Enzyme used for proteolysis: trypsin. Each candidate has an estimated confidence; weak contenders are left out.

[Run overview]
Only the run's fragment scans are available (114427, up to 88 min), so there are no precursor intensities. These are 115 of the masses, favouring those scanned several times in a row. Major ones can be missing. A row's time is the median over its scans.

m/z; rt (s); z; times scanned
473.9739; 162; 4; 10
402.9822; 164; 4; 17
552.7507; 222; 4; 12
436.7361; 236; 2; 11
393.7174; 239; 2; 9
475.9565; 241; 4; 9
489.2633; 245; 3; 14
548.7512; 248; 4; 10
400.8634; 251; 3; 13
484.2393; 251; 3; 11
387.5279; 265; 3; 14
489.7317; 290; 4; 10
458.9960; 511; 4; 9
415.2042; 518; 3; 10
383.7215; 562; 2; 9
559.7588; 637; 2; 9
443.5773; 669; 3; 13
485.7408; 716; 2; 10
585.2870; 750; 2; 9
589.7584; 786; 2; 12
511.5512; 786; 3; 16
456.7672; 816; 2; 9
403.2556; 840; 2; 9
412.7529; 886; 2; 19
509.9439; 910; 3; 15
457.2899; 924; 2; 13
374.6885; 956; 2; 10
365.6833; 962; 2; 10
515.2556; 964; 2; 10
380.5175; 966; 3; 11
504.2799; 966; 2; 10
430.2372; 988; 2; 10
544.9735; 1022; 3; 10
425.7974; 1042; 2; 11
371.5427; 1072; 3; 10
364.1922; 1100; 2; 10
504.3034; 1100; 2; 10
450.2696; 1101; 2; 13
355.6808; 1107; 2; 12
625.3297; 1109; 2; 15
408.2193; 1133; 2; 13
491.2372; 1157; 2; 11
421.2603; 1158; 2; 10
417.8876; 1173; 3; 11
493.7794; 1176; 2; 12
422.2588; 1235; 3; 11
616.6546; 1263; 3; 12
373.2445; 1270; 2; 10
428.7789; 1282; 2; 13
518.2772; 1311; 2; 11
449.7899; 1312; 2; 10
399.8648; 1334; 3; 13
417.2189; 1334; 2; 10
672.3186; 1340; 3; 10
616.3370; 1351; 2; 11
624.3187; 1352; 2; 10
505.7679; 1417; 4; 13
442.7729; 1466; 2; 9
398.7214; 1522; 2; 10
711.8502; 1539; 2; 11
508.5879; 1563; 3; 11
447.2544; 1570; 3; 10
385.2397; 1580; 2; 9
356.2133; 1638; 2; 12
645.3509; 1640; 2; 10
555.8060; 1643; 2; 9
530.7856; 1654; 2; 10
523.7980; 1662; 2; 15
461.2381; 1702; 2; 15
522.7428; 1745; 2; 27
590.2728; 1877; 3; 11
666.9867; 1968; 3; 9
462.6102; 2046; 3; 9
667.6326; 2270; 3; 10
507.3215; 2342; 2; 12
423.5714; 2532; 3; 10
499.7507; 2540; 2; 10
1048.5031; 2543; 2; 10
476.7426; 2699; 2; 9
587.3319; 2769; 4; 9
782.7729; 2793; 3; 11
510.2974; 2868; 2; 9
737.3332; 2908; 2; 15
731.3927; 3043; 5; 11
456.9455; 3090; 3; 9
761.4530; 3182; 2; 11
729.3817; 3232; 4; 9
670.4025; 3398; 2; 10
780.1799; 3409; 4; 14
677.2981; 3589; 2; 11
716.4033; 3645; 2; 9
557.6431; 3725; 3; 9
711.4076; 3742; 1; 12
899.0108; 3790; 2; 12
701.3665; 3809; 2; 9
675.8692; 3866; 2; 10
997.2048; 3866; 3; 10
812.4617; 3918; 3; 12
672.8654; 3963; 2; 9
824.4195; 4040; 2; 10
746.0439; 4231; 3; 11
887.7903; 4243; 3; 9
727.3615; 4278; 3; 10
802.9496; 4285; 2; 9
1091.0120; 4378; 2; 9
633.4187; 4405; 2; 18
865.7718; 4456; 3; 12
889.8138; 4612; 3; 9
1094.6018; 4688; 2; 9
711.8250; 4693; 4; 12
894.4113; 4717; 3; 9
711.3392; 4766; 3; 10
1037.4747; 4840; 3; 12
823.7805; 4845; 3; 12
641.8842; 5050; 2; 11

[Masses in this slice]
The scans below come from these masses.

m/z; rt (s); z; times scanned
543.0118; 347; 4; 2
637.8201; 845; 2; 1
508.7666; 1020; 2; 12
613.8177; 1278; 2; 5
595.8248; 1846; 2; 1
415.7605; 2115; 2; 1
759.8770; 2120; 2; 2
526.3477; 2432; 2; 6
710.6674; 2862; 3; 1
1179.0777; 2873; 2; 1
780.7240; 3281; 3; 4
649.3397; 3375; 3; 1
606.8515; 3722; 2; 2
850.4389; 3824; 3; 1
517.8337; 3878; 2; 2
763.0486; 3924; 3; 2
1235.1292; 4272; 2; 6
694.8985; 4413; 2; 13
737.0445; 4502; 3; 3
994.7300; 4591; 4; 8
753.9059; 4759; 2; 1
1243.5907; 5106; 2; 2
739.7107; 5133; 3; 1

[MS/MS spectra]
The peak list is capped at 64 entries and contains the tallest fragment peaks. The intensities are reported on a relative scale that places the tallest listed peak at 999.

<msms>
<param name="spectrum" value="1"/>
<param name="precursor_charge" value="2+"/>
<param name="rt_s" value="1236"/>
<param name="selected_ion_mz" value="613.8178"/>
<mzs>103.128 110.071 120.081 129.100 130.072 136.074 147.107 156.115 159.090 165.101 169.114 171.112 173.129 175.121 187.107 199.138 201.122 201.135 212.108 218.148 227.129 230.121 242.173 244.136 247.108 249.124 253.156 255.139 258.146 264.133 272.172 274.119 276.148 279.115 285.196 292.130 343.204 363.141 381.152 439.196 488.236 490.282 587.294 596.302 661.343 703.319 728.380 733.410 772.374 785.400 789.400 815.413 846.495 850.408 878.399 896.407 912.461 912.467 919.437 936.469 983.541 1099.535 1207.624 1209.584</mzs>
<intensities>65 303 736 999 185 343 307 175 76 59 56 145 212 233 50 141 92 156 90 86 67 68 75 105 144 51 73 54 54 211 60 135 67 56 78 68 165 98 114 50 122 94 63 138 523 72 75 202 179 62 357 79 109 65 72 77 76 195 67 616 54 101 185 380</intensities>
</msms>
Proposed sequence: ENHISLSDLAK (0.65)
Interpreted peaks: {"110.07": "immonium H", "201.12": "y2-NH3", "218.15": "y2", "258.15": "y5-H2O^2", "363.14": "b3-H2O", "381.15": "b3", "733.41": "y7", "846.50": "y8", "878.40": "b8-H2O", "896.41": "b8", "983.54": "y9"}
Probably co-isolated: QYFQGNFPAR, charge 2, m/z 614.30; its peaks: b2 292.13, b3 439.20, y6 661.34, y7 789.40, y8 936.47, y9 1099.54

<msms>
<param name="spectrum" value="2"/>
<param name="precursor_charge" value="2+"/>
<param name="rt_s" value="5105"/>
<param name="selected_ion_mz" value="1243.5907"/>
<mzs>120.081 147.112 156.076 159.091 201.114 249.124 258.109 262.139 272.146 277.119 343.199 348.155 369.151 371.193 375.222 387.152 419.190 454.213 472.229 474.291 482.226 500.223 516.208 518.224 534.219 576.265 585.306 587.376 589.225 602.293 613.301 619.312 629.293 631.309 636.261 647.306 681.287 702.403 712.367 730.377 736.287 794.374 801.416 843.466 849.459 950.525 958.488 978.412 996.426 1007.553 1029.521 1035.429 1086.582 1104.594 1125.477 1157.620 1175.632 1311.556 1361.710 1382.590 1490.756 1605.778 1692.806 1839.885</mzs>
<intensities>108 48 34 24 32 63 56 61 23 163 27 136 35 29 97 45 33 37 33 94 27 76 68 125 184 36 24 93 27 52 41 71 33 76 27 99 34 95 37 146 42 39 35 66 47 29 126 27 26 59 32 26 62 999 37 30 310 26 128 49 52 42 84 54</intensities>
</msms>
Proposed sequence: FEAADIFSDEWAPGTFDIVLDK (0.99)
Interpreted peaks: {"120.08": "immonium F", "147.11": "y1", "159.09": "immonium W", "249.12": "a2", "258.11": "AAD internal", "262.14": "y2", "277.12": "b2", "348.16": "b3", "371.19": "AADI internal", "375.22": "y3", "387.15": "EAAD internal", "419.19": "b4", "474.29": "y4", "516.21": "b5-H2O", "518.22": "PGTFD internal", "534.22": "b5", "587.38": "y5", "619.31": "a6", "629.29": "b6-H2O", "631.31": "PGTFDI internal", "647.31": "b6", "702.40": "y6", "794.37": "b7", "849.46": "y7", "950.53": "y8", "978.41": "b9-H2O", "996.43": "b9", "1007.55": "y9", "1086.58": "y10-H2O", "1104.59": "y10", "1125.48": "b10", "1157.62": "y11-H2O", "1175.63": "y11", "1311.56": "b11", "1361.71": "y12", "1382.59": "b12", "1490.76": "y13", "1605.78": "y14", "1692.81": "y15", "1839.89": "y16"}

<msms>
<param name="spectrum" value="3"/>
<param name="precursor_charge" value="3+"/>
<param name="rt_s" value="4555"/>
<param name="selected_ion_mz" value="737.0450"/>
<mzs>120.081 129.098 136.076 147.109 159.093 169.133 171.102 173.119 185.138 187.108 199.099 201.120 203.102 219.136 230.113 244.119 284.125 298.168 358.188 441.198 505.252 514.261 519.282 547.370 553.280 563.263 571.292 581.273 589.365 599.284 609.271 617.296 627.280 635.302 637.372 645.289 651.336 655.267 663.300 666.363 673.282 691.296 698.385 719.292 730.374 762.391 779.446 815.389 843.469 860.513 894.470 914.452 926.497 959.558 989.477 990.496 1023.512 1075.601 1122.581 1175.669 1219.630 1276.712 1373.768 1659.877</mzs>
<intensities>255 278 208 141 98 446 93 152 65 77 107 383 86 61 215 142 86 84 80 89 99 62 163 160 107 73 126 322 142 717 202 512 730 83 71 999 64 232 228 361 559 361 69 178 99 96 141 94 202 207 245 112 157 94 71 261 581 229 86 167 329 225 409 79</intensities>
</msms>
Proposed sequence: DLEKPFLM(ox)PVEDIFSISGR (0.99)
Interpreted peaks: {"120.08": "immonium F", "201.12": "a2", "441.20": "PVED internal", "505.25": "PFLM(ox) internal", "519.28": "y5", "553.28": "y10-NH3^2", "666.36": "y6", "730.37": "b6", "779.45": "y7", "843.47": "b7", "894.47": "y8", "926.50": "y16^2", "990.50": "b8", "1023.51": "y9", "1122.58": "y10", "1219.63": "y11", "1659.88": "y15-CH4SO"}

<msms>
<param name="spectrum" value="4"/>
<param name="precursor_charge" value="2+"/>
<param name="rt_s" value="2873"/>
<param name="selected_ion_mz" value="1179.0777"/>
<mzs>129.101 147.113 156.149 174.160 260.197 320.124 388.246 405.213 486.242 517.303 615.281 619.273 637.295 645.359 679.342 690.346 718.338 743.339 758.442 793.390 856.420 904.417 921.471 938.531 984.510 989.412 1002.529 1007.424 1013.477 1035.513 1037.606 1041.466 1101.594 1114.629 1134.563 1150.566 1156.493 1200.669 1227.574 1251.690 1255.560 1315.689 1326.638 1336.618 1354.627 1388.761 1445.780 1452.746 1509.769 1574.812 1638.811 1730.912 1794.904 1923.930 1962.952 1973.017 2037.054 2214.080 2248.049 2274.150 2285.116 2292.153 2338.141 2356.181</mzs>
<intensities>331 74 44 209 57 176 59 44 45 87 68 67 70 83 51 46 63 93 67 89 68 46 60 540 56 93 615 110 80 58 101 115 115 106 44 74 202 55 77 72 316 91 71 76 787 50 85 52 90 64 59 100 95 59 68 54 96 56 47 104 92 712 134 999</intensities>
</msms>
Proposed sequence: GFDIEGVEGHDVVPM(ox)LQEQIK picked at isotope +1 (0.85); else GFDIEGVEGHDVVP(ox)MLQEQIK picked at isotope +1 (0.10)
Same sequence; the site is what is uncertain.
Interpreted peaks (top candidate): {"129.10": "y1-H2O", "147.11": "y1", "260.20": "y2", "320.12": "b3", "486.24": "PM(ox)LQ internal", "517.30": "y4", "615.28": "PM(ox)LQE internal", "619.27": "b6", "645.36": "y5", "690.35": "a7", "718.34": "b7", "743.34": "PM(ox)LQEQ internal", "758.44": "y6", "904.42": "b9", "938.53": "y8-CH4SO", "984.51": "y8-H2O", "1002.53": "y8", "1037.61": "y9-CH4SO", "1041.47": "b10", "1101.59": "y9", "1156.49": "b11", "1200.67": "y10", "1251.69": "y11-CH4SO", "1255.56": "b12", "1315.69": "y11", "1326.64": "a13", "1336.62": "b13-H2O", "1354.63": "b13", "1388.76": "y12-CH4SO", "1445.78": "y13-CH4SO", "1452.75": "y12", "1509.77": "y13", "1574.81": "y14-CH4SO", "1638.81": "y14", "1730.91": "y16-CH4SO", "1794.90": "y16", "1923.93": "y17", "2037.05": "y18"}

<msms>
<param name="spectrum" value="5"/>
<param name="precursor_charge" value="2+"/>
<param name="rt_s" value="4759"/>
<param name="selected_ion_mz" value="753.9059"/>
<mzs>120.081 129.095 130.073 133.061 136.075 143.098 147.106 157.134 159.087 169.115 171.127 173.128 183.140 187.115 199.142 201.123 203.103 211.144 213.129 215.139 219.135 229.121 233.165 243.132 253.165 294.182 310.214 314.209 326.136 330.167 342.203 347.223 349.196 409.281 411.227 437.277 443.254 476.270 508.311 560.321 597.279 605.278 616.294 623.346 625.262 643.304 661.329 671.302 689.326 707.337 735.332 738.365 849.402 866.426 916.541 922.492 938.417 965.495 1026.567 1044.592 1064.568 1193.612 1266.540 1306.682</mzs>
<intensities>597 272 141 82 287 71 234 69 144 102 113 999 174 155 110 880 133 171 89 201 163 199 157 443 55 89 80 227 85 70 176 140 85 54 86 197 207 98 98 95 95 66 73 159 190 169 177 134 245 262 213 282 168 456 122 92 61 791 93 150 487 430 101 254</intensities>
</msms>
Proposed sequence: SILEVVQDFESLK (0.99)
Interpreted peaks: {"120.08": "immonium F", "173.13": "a2", "199.14": "VV internal", "201.12": "b2", "215.14": "LE-CO internal", "243.13": "LE internal", "314.21": "b3", "330.17": "ESL internal", "342.20": "LEV internal", "347.22": "y3", "443.25": "b4", "476.27": "y4", "623.35": "y5", "738.37": "y6", "849.40": "y7-NH3", "866.43": "y7", "965.50": "y8", "1064.57": "y9", "1193.61": "y10", "1306.68": "y11"}

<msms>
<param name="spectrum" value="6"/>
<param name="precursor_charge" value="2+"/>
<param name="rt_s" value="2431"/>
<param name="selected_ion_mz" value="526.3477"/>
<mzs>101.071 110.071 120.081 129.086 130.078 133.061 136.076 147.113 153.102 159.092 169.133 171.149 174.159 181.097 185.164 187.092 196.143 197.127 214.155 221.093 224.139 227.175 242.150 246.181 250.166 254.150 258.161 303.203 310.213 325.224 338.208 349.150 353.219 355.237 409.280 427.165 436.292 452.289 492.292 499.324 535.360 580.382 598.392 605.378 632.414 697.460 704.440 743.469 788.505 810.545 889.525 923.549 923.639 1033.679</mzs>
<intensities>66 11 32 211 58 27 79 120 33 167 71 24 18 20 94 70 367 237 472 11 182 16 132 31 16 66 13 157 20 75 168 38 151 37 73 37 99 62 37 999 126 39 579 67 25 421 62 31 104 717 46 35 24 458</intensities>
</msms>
Proposed sequence: QILVVPVGVK (0.99)
Interpreted peaks: {"101.07": "a1", "147.11": "y1", "169.13": "VP-CO internal", "197.13": "VP internal", "214.16": "a2", "224.14": "b2-H2O", "227.18": "IL internal", "242.15": "b2", "246.18": "y2", "250.17": "y5^2", "254.15": "PVG internal", "303.20": "y3", "338.21": "b3-NH3", "353.22": "VPVG internal", "355.24": "b3", "409.28": "LVVP internal", "436.29": "b4-H2O", "499.32": "y5", "535.36": "b5-H2O", "598.39": "y6", "632.41": "b6-H2O", "697.46": "y7", "788.51": "b8-H2O", "810.55": "y8"}

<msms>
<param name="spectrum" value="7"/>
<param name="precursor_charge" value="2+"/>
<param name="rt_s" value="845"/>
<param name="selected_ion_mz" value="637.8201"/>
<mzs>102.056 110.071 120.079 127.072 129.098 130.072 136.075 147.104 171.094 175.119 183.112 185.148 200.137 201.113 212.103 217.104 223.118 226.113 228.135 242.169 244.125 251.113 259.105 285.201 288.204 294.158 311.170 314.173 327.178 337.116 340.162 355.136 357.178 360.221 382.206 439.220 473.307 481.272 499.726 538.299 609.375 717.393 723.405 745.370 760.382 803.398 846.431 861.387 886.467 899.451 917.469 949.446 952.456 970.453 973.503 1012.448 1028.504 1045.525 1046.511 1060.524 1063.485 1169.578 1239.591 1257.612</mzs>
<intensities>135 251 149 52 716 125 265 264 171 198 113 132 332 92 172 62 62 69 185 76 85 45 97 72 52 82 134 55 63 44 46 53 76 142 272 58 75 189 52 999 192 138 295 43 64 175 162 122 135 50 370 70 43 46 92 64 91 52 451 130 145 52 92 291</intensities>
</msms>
Proposed sequence: NLEAETQAEIR picked at isotope +1 (0.90)
Interpreted peaks: {"102.06": "immonium E", "175.12": "y1", "200.14": "a2", "228.14": "b2", "288.20": "y2", "314.17": "LEA internal", "357.18": "b3", "717.39": "y6", "846.43": "y7", "899.45": "y8-H2O", "917.47": "y8", "1028.50": "y9-H2O", "1046.51": "y9"}

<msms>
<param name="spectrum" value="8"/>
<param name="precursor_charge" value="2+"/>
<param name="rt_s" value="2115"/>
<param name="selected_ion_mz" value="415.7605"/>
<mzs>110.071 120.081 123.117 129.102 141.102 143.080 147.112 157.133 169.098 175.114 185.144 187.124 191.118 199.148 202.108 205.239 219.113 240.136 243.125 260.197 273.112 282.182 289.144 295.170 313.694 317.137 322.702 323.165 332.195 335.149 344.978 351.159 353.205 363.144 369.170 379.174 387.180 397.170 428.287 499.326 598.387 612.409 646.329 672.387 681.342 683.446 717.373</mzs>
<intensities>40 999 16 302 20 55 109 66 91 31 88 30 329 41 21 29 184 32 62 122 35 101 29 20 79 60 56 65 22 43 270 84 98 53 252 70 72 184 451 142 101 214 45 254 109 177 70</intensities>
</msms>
Proposed sequence: FALAPALK (0.99)
Interpreted peaks: {"120.08": "immonium F", "129.10": "y1-H2O", "141.10": "AP-CO internal", "147.11": "y1", "169.10": "AP internal", "191.12": "a2", "219.11": "b2", "240.14": "APA internal", "260.20": "y2", "282.18": "LAP internal", "332.20": "b3", "428.29": "y4", "499.33": "y5", "612.41": "y6", "683.45": "y7"}

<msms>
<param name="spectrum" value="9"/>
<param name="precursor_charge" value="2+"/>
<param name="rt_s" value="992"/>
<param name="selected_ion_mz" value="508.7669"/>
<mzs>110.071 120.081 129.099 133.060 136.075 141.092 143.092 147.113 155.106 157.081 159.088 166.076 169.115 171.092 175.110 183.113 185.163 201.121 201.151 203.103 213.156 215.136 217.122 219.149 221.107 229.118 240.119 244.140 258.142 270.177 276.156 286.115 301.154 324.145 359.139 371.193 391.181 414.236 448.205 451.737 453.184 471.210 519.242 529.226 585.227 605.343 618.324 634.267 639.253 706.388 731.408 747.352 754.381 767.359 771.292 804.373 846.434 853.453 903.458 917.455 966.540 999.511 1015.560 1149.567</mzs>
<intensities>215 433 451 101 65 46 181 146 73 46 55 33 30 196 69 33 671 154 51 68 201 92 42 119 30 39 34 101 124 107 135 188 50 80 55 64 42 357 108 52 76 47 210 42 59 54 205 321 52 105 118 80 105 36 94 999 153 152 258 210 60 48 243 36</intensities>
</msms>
Proposed sequence: VLGIDAGDEK (0.99)
Interpreted peaks: {"147.11": "y1", "185.16": "a2", "213.16": "b2", "258.14": "y2-H2O", "270.18": "b3", "276.16": "y2", "391.18": "y3", "448.21": "y4", "519.24": "y5", "634.27": "y6", "747.35": "y7", "804.37": "y8", "917.46": "y9"}

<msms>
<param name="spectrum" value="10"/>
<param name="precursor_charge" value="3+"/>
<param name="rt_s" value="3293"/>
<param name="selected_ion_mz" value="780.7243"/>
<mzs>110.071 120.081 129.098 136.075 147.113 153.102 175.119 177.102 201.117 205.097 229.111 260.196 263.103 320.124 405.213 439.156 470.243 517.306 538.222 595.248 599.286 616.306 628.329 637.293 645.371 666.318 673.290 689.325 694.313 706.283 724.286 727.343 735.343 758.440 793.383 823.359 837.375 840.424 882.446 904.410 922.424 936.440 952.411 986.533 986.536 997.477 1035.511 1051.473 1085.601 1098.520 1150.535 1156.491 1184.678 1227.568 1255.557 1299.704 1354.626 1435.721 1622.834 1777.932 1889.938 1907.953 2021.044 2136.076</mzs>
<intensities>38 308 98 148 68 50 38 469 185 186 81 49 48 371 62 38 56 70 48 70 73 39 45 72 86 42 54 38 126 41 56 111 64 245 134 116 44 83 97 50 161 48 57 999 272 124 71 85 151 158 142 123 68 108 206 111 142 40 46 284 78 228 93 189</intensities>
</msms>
Proposed sequence: GFDIEGVEGHDVVPMLQEQIK (0.99)
Interpreted peaks: {"110.07": "immonium H", "120.08": "immonium F", "147.11": "y1", "177.10": "a2", "205.10": "b2", "260.20": "y2", "263.10": "FD internal", "320.12": "b3", "439.16": "EGHD internal", "470.24": "PMLQ internal", "599.29": "PMLQE internal", "628.33": "y5-NH3", "727.34": "PMLQEQ internal", "758.44": "y6", "904.41": "b9", "986.53": "y8", "1085.60": "y9", "1156.49": "b11", "1184.68": "y10", "1227.57": "a12", "1255.56": "b12", "1299.70": "y11", "1354.63": "b13", "1622.83": "y14", "1889.94": "y17-H2O", "1907.95": "y17", "2021.04": "y18", "2136.08": "y19"}

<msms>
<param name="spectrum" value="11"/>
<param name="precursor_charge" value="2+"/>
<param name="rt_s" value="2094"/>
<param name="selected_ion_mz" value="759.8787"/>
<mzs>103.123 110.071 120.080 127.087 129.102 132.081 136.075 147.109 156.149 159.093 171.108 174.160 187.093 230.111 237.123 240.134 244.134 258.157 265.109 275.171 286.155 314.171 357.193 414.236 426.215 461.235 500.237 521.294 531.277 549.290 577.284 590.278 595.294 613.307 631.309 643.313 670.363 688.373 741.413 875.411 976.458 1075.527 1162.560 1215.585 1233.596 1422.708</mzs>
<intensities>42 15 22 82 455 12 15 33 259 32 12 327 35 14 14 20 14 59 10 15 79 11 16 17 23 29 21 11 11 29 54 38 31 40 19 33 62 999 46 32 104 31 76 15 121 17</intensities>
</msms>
Proposed sequence: VWASVTDAVEGEAGK (0.99)
Interpreted peaks: {"129.10": "y1-H2O", "159.09": "immonium W", "258.16": "a2", "275.17": "y3", "286.16": "b2", "357.19": "b3", "426.22": "b4-H2O", "461.24": "y5", "590.28": "y6", "875.41": "y9", "976.46": "y10", "1075.53": "y11", "1162.56": "y12", "1215.59": "y13-H2O", "1233.60": "y13"}

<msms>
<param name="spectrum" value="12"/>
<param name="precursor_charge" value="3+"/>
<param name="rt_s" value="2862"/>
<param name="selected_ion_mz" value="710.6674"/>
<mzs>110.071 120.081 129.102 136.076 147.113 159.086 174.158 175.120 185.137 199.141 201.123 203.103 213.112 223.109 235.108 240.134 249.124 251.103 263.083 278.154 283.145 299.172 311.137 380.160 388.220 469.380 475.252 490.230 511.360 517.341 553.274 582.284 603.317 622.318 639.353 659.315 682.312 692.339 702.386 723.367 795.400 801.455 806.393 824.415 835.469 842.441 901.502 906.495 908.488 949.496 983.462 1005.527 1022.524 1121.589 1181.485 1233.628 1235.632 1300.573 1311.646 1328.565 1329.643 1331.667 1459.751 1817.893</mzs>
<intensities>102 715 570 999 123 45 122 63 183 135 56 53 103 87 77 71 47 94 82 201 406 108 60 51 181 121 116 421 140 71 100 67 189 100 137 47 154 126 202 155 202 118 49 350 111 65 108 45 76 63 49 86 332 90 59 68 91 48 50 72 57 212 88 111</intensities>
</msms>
Proposed sequence: YFDDEKPNDGFVVLPDMK picked at isotope +1 (0.99)
Interpreted peaks: {"120.08": "immonium F", "129.10": "y1-H2O", "136.08": "immonium Y", "147.11": "y1", "278.15": "y2", "283.15": "a2", "311.14": "b2", "490.23": "y4", "603.32": "y5", "702.39": "y6", "801.46": "y7", "983.46": "y17^2", "1005.53": "y9", "1181.49": "b10", "1328.57": "b11", "1331.67": "y12", "1459.75": "y13"}

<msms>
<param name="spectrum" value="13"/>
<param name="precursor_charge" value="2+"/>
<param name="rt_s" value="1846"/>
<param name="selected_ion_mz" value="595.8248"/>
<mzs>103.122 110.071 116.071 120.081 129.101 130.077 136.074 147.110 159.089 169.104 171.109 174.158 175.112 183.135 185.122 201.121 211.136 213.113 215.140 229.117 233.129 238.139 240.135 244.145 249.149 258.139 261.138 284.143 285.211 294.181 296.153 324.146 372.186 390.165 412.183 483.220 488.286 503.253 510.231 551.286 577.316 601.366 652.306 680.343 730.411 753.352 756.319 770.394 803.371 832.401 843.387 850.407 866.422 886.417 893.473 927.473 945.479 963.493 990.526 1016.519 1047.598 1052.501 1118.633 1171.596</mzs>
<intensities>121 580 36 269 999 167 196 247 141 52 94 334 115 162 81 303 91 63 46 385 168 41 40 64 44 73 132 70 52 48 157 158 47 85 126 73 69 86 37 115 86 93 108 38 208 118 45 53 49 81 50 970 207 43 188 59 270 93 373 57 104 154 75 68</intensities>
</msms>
Proposed sequence: LSPYELVQNK (0.95)
Interpreted peaks: {"129.10": "y1-H2O", "136.07": "immonium Y", "201.12": "b2", "372.19": "y3-NH3", "488.29": "y4", "601.37": "y5", "730.41": "y6", "893.47": "y7", "990.53": "y8"}
Probably co-isolated: VEIPTFQSDR, charge 2, m/z 596.30; its peaks: b2 229.12, y5 652.31, y6 753.35, y7 850.41, y8 963.49

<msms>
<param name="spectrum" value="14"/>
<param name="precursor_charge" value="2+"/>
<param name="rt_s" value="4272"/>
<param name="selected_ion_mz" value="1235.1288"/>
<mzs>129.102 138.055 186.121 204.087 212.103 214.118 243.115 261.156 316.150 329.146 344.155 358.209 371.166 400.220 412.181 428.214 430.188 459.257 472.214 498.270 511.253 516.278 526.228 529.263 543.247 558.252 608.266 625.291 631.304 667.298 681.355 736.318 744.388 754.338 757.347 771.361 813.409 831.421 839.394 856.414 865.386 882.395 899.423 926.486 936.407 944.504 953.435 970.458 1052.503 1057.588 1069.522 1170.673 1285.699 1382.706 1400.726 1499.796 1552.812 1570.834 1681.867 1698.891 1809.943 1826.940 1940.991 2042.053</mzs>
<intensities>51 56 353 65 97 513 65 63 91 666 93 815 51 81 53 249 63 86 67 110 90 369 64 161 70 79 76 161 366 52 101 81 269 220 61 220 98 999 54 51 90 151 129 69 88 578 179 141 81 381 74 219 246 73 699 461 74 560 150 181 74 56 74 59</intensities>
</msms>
Proposed sequence: NVDVTNQQAVDDLLLSLDGTPNK (0.99)
Interpreted peaks: {"129.10": "y1-H2O", "186.12": "a2", "212.10": "PN internal", "214.12": "b2", "261.16": "y2", "316.15": "DVT internal", "329.15": "b3", "344.16": "TNQ internal", "358.21": "y3", "371.17": "NQQ internal", "400.22": "a4", "428.21": "b4", "459.26": "y4", "472.21": "TNQQ internal", "498.27": "y5-H2O", "511.25": "b5-H2O", "516.28": "y5", "529.26": "b5", "625.29": "b6-H2O", "631.30": "y6", "744.39": "y7", "754.34": "b7-NH3", "771.36": "b7", "813.41": "y8-H2O", "831.42": "y8", "882.40": "b8-NH3", "899.42": "b8", "926.49": "y9-H2O", "944.50": "y9", "953.44": "b9-NH3", "970.46": "b9", "1052.50": "b10-NH3", "1057.59": "y10", "1069.52": "b10", "1170.67": "y11", "1285.70": "y12", "1382.71": "y13-H2O", "1400.73": "y13", "1499.80": "y14", "1552.81": "y15-H2O", "1570.83": "y15", "1681.87": "y16-NH3", "1698.89": "y16", "1826.94": "y17", "1940.99": "y18", "2042.05": "y19"}

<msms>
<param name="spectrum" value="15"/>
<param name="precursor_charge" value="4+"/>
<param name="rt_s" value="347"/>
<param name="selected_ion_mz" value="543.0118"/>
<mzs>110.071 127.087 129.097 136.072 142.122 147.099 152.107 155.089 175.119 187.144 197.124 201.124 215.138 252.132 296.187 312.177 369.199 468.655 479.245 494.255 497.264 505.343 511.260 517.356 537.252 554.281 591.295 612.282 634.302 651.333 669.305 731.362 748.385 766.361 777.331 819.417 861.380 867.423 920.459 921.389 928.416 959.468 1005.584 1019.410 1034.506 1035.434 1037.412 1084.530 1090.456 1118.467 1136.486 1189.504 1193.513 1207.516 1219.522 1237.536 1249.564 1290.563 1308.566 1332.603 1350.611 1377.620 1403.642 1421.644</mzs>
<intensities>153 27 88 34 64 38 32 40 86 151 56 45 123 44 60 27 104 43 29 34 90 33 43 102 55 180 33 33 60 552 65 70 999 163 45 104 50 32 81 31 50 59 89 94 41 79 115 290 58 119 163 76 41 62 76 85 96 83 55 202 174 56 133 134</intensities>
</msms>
Proposed sequence: LTVASHEEMHNTAPPGQGHR (0.99)
Interpreted peaks: {"110.07": "immonium H", "175.12": "y1", "187.14": "a2", "201.12": "TV internal", "215.14": "b2", "252.13": "PPG internal", "312.18": "y2", "369.20": "y3", "479.25": "y4-H2O", "497.26": "y4", "537.25": "y5-NH3", "554.28": "y5", "634.30": "y6-NH3", "651.33": "y6", "731.36": "y7-NH3", "748.39": "y7", "819.42": "y8", "867.42": "b8", "920.46": "y9", "928.42": "y17^2", "1034.51": "y10", "1249.56": "b11", "1332.60": "b12-H2O", "1350.61": "b12", "1403.64": "b13-H2O", "1421.64": "b13"}

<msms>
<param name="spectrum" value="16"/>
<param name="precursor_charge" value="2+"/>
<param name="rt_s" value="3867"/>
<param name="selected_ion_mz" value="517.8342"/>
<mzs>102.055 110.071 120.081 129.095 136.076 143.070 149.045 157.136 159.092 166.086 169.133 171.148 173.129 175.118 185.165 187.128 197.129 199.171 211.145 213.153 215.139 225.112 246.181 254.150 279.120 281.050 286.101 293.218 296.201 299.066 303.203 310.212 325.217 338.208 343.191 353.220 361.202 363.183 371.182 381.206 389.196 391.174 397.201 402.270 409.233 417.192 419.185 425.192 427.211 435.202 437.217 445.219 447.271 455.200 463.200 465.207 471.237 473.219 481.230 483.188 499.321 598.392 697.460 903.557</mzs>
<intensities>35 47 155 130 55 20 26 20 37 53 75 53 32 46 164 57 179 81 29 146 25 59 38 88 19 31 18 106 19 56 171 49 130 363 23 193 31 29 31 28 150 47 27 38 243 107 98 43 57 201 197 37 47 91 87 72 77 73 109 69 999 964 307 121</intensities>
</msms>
Compared with scan 6, this peptide measures about 17.03 Da lighter. Shared peaks include scan 6's y2, y3, y5, y6 and y7. Moved by the same mass: scan 6's b3 to 338.21.
Proposed sequence: (pyro)-QILVVPVGVK (0.99)
Interpreted peaks: {"197.13": "a2", "246.18": "y2", "254.15": "PVG internal", "303.20": "y3", "310.21": "a3", "338.21": "b3", "353.22": "VPVG internal", "402.27": "y4", "499.32": "y5", "598.39": "y6", "697.46": "y7"}

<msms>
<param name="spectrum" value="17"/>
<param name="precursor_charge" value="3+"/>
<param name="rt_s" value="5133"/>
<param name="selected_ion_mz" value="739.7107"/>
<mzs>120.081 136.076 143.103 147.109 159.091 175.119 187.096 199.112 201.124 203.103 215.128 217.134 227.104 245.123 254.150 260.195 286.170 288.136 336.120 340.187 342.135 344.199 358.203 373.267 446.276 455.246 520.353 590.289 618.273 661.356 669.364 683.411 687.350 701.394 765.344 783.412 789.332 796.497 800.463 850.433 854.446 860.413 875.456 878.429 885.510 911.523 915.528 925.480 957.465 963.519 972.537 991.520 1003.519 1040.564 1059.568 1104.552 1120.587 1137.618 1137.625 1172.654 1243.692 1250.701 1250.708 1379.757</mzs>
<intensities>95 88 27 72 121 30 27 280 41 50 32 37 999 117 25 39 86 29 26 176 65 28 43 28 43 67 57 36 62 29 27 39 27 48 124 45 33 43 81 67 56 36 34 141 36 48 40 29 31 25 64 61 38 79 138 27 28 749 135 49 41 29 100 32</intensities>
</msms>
Proposed sequence: YGDLLVDVIDSTAAYTQLMK picked at isotope +1 (0.85)
Interpreted peaks: {"136.08": "immonium Y", "336.12": "b3", "661.36": "b6", "783.41": "y6", "854.45": "y7", "875.46": "b8", "925.48": "y8"}

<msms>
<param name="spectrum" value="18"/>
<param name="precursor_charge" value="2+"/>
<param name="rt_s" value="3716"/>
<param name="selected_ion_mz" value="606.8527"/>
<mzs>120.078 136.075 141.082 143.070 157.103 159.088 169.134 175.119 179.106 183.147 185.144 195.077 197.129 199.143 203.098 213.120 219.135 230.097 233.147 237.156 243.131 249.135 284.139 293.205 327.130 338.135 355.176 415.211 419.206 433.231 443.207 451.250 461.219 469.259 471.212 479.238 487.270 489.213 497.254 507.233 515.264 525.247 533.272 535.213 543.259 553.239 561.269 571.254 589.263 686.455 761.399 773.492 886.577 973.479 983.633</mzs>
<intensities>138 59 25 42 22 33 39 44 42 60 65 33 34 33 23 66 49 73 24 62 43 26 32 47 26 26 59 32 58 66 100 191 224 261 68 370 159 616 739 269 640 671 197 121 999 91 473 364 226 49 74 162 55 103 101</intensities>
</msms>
Proposed sequence: NDPLSLLTLAR (0.90)
Interpreted peaks: {"175.12": "y1", "327.13": "b3", "686.46": "y6", "773.49": "y7", "886.58": "y8", "983.63": "y9"}

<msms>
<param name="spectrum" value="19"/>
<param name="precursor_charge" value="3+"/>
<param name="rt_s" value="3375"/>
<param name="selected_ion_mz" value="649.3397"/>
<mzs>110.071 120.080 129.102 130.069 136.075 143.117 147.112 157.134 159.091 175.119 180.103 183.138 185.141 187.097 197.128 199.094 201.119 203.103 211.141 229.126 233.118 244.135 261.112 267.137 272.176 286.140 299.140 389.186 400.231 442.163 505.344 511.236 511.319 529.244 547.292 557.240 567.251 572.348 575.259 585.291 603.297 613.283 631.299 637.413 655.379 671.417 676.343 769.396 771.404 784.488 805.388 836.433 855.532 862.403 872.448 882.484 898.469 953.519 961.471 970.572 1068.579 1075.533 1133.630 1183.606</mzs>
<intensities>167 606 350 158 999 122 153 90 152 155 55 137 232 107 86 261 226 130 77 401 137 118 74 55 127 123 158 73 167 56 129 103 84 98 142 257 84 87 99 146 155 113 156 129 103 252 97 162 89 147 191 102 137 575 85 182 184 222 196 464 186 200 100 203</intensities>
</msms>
Proposed sequence: M(ox)LQPALTTIVGEEFPAGR (0.99)
Interpreted peaks: {"120.08": "immonium F", "175.12": "y1", "197.13": "b2-CH4SO", "286.14": "VGE internal", "389.19": "b3", "400.23": "y4", "547.29": "y5", "676.34": "y6", "771.40": "b7", "805.39": "y7", "862.40": "y8", "872.45": "b8", "961.47": "y9"}

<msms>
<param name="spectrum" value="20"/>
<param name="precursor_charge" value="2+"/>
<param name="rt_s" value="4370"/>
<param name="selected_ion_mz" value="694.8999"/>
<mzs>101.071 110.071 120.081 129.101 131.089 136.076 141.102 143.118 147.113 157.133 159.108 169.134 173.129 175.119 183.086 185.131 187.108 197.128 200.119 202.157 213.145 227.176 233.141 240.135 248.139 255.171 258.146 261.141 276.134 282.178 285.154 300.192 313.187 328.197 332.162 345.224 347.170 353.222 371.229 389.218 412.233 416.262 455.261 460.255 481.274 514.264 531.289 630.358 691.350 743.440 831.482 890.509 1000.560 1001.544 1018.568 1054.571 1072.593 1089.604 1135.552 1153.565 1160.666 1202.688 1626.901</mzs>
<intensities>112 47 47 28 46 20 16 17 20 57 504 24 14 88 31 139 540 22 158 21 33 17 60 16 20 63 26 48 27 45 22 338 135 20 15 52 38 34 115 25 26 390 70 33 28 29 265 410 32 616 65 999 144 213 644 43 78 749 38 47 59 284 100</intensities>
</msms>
Proposed sequence: SVLAQFLVDAGIR (0.99)
Interpreted peaks: {"101.07": "immonium Q", "120.08": "immonium F", "175.12": "y1", "187.11": "b2", "248.14": "QF-CO internal", "276.13": "QF internal", "282.18": "b3-H2O", "300.19": "b3", "313.19": "LAQ internal", "328.20": "y3-NH3", "345.22": "y3", "347.17": "AQF internal", "353.22": "b4-H2O", "371.23": "b4", "389.22": "QFL internal", "416.26": "y4", "460.26": "LAQF internal", "481.27": "b5-H2O", "514.26": "y5-NH3", "531.29": "y5", "630.36": "y6", "743.44": "y7", "890.51": "y8", "1000.56": "y9-H2O", "1001.54": "y9-NH3", "1018.57": "y9", "1089.60": "y10", "1202.69": "y11"}

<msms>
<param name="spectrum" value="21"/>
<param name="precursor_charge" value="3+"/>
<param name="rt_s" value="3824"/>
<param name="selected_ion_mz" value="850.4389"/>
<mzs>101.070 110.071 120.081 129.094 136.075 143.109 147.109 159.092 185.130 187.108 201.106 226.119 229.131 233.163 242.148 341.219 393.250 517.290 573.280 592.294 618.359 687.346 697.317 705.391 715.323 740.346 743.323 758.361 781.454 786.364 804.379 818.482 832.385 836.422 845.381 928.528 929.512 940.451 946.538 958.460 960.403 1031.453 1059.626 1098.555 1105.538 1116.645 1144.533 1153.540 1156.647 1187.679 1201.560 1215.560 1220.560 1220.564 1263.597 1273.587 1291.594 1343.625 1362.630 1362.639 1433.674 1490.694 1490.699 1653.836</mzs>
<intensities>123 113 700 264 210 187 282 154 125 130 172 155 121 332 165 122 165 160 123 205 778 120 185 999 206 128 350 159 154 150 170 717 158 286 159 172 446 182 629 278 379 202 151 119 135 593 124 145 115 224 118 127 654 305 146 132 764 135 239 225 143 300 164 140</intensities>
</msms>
Proposed sequence: FLGDTHSSIFDAAAGIQLSPQFVK (0.99)
Interpreted peaks: {"101.07": "immonium Q", "110.07": "immonium H", "120.08": "immonium F", "226.12": "PQ internal", "233.16": "a2", "242.15": "IQ internal", "393.25": "y3", "618.36": "y5", "705.39": "y6", "740.35": "b7-H2O", "758.36": "b7", "818.48": "y7", "845.38": "b8", "928.53": "y8-H2O", "929.51": "y8-NH3", "940.45": "b9-H2O", "946.54": "y8", "958.46": "b9", "1059.63": "y9", "1105.54": "b10", "1116.65": "y10", "1187.68": "y11", "1220.56": "b11", "1263.60": "a12", "1273.59": "b12-H2O", "1291.59": "b12", "1362.63": "b13", "1433.67": "b14", "1490.69": "b15"}

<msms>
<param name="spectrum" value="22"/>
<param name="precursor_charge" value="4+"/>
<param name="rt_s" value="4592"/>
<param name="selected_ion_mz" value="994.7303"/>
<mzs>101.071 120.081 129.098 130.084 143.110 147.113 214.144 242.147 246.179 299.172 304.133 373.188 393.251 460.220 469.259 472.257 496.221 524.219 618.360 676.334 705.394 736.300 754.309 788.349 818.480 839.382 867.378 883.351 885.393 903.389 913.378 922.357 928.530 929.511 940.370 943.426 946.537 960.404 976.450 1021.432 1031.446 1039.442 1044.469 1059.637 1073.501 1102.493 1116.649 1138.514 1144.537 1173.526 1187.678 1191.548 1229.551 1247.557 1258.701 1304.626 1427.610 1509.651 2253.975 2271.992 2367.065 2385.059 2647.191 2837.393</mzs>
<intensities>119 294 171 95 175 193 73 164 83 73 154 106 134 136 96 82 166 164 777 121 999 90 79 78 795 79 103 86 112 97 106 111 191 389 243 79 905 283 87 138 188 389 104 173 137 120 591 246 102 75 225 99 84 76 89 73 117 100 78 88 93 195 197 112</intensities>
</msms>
Relative to scan 21, this peptide measures about 1426.60 Da heavier. Recurring here: scan 21's y3, y5, y6, y7, y8, y9, y10 and y11. Moved by the same mass: scan 21's b8 to 2271.99 (b22 here), b9 to 2385.06 (b23 here), b11 to 2647.19 (b25 here).
Proposed sequence: GVM(ox)GYTEDAVVSSDFLGDTHSSIFDAAAGIQLSPQFVK (0.99)
Interpreted peaks: {"101.07": "immonium Q", "120.08": "immonium F", "130.08": "y1-NH3", "147.11": "y1", "246.18": "y2", "299.17": "GIQ internal", "304.13": "b3", "373.19": "PQF internal", "393.25": "y3", "460.22": "b5-CH4SO", "472.26": "PQFV internal", "496.22": "a5", "524.22": "b5", "618.36": "y5", "705.39": "y6", "736.30": "b7-H2O", "754.31": "b7", "818.48": "y7", "922.36": "b9-H2O", "928.53": "y8-H2O", "929.51": "y8-NH3", "940.37": "b9", "946.54": "y8", "1021.43": "b10-H2O", "1039.44": "b10", "1059.64": "y9", "1116.65": "y10", "1138.51": "b11", "1187.68": "y11", "1258.70": "y12", "1427.61": "b14", "2253.98": "b22-H2O", "2271.99": "b22", "2367.07": "b23-H2O", "2385.06": "b23", "2647.19": "b25"}

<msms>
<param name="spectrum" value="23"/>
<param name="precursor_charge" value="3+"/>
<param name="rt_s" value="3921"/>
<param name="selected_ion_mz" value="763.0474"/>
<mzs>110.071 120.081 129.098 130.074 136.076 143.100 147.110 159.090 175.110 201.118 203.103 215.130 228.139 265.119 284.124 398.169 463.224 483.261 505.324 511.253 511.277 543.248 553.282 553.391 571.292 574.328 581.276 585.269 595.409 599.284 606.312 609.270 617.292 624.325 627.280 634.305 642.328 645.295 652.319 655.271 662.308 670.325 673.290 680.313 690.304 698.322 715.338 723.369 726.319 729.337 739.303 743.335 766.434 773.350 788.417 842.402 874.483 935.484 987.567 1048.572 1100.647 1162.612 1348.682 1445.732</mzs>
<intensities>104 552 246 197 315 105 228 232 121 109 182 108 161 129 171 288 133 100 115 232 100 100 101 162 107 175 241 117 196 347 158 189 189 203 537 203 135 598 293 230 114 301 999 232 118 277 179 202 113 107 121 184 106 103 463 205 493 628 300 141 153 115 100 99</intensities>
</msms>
Proposed sequence: AAIEDGWVPGENLFDVQEAVK (0.90)
Interpreted peaks: {"120.08": "immonium F", "147.11": "y1", "159.09": "immonium W", "284.12": "PGE internal", "398.17": "PGEN internal", "511.25": "PGENL internal", "574.33": "y5", "715.34": "a7", "723.37": "y13^2", "743.34": "b7", "788.42": "y7", "842.40": "b8", "935.48": "y8", "1048.57": "y9", "1162.61": "y10", "1348.68": "y12", "1445.73": "y13"}

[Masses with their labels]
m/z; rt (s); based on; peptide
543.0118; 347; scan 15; LTVASHEEMHNTAPPGQGHR
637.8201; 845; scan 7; NLEAETQAEIR picked at isotope +1
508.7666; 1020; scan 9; VLGIDAGDEK
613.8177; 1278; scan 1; ENHISLSDLAK (uncertain)
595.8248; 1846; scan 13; LSPYELVQNK
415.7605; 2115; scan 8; FALAPALK
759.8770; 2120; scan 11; VWASVTDAVEGEAGK
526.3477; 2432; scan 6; QILVVPVGVK
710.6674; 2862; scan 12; YFDDEKPNDGFVVLPDMK picked at isotope +1
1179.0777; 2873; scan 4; GFDIEGVEGHDVVPM(ox)LQEQIK picked at isotope +1 (site uncertain)
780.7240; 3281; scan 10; GFDIEGVEGHDVVPMLQEQIK
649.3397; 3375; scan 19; M(ox)LQPALTTIVGEEFPAGR
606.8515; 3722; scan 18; NDPLSLLTLAR
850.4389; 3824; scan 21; FLGDTHSSIFDAAAGIQLSPQFVK
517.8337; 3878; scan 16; (pyro)-QILVVPVGVK
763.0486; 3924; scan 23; AAIEDGWVPGENLFDVQEAVK
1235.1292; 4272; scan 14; NVDVTNQQAVDDLLLSLDGTPNK
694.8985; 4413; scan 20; SVLAQFLVDAGIR
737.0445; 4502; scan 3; DLEKPFLM(ox)PVEDIFSISGR
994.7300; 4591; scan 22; GVM(ox)GYTEDAVVSSDFLGDTHSSIFDAAAGIQLSPQFVK
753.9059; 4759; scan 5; SILEVVQDFESLK
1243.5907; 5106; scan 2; FEAADIFSDEWAPGTFDIVLDK
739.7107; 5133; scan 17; YGDLLVDVIDSTAAYTQLMK picked at isotope +1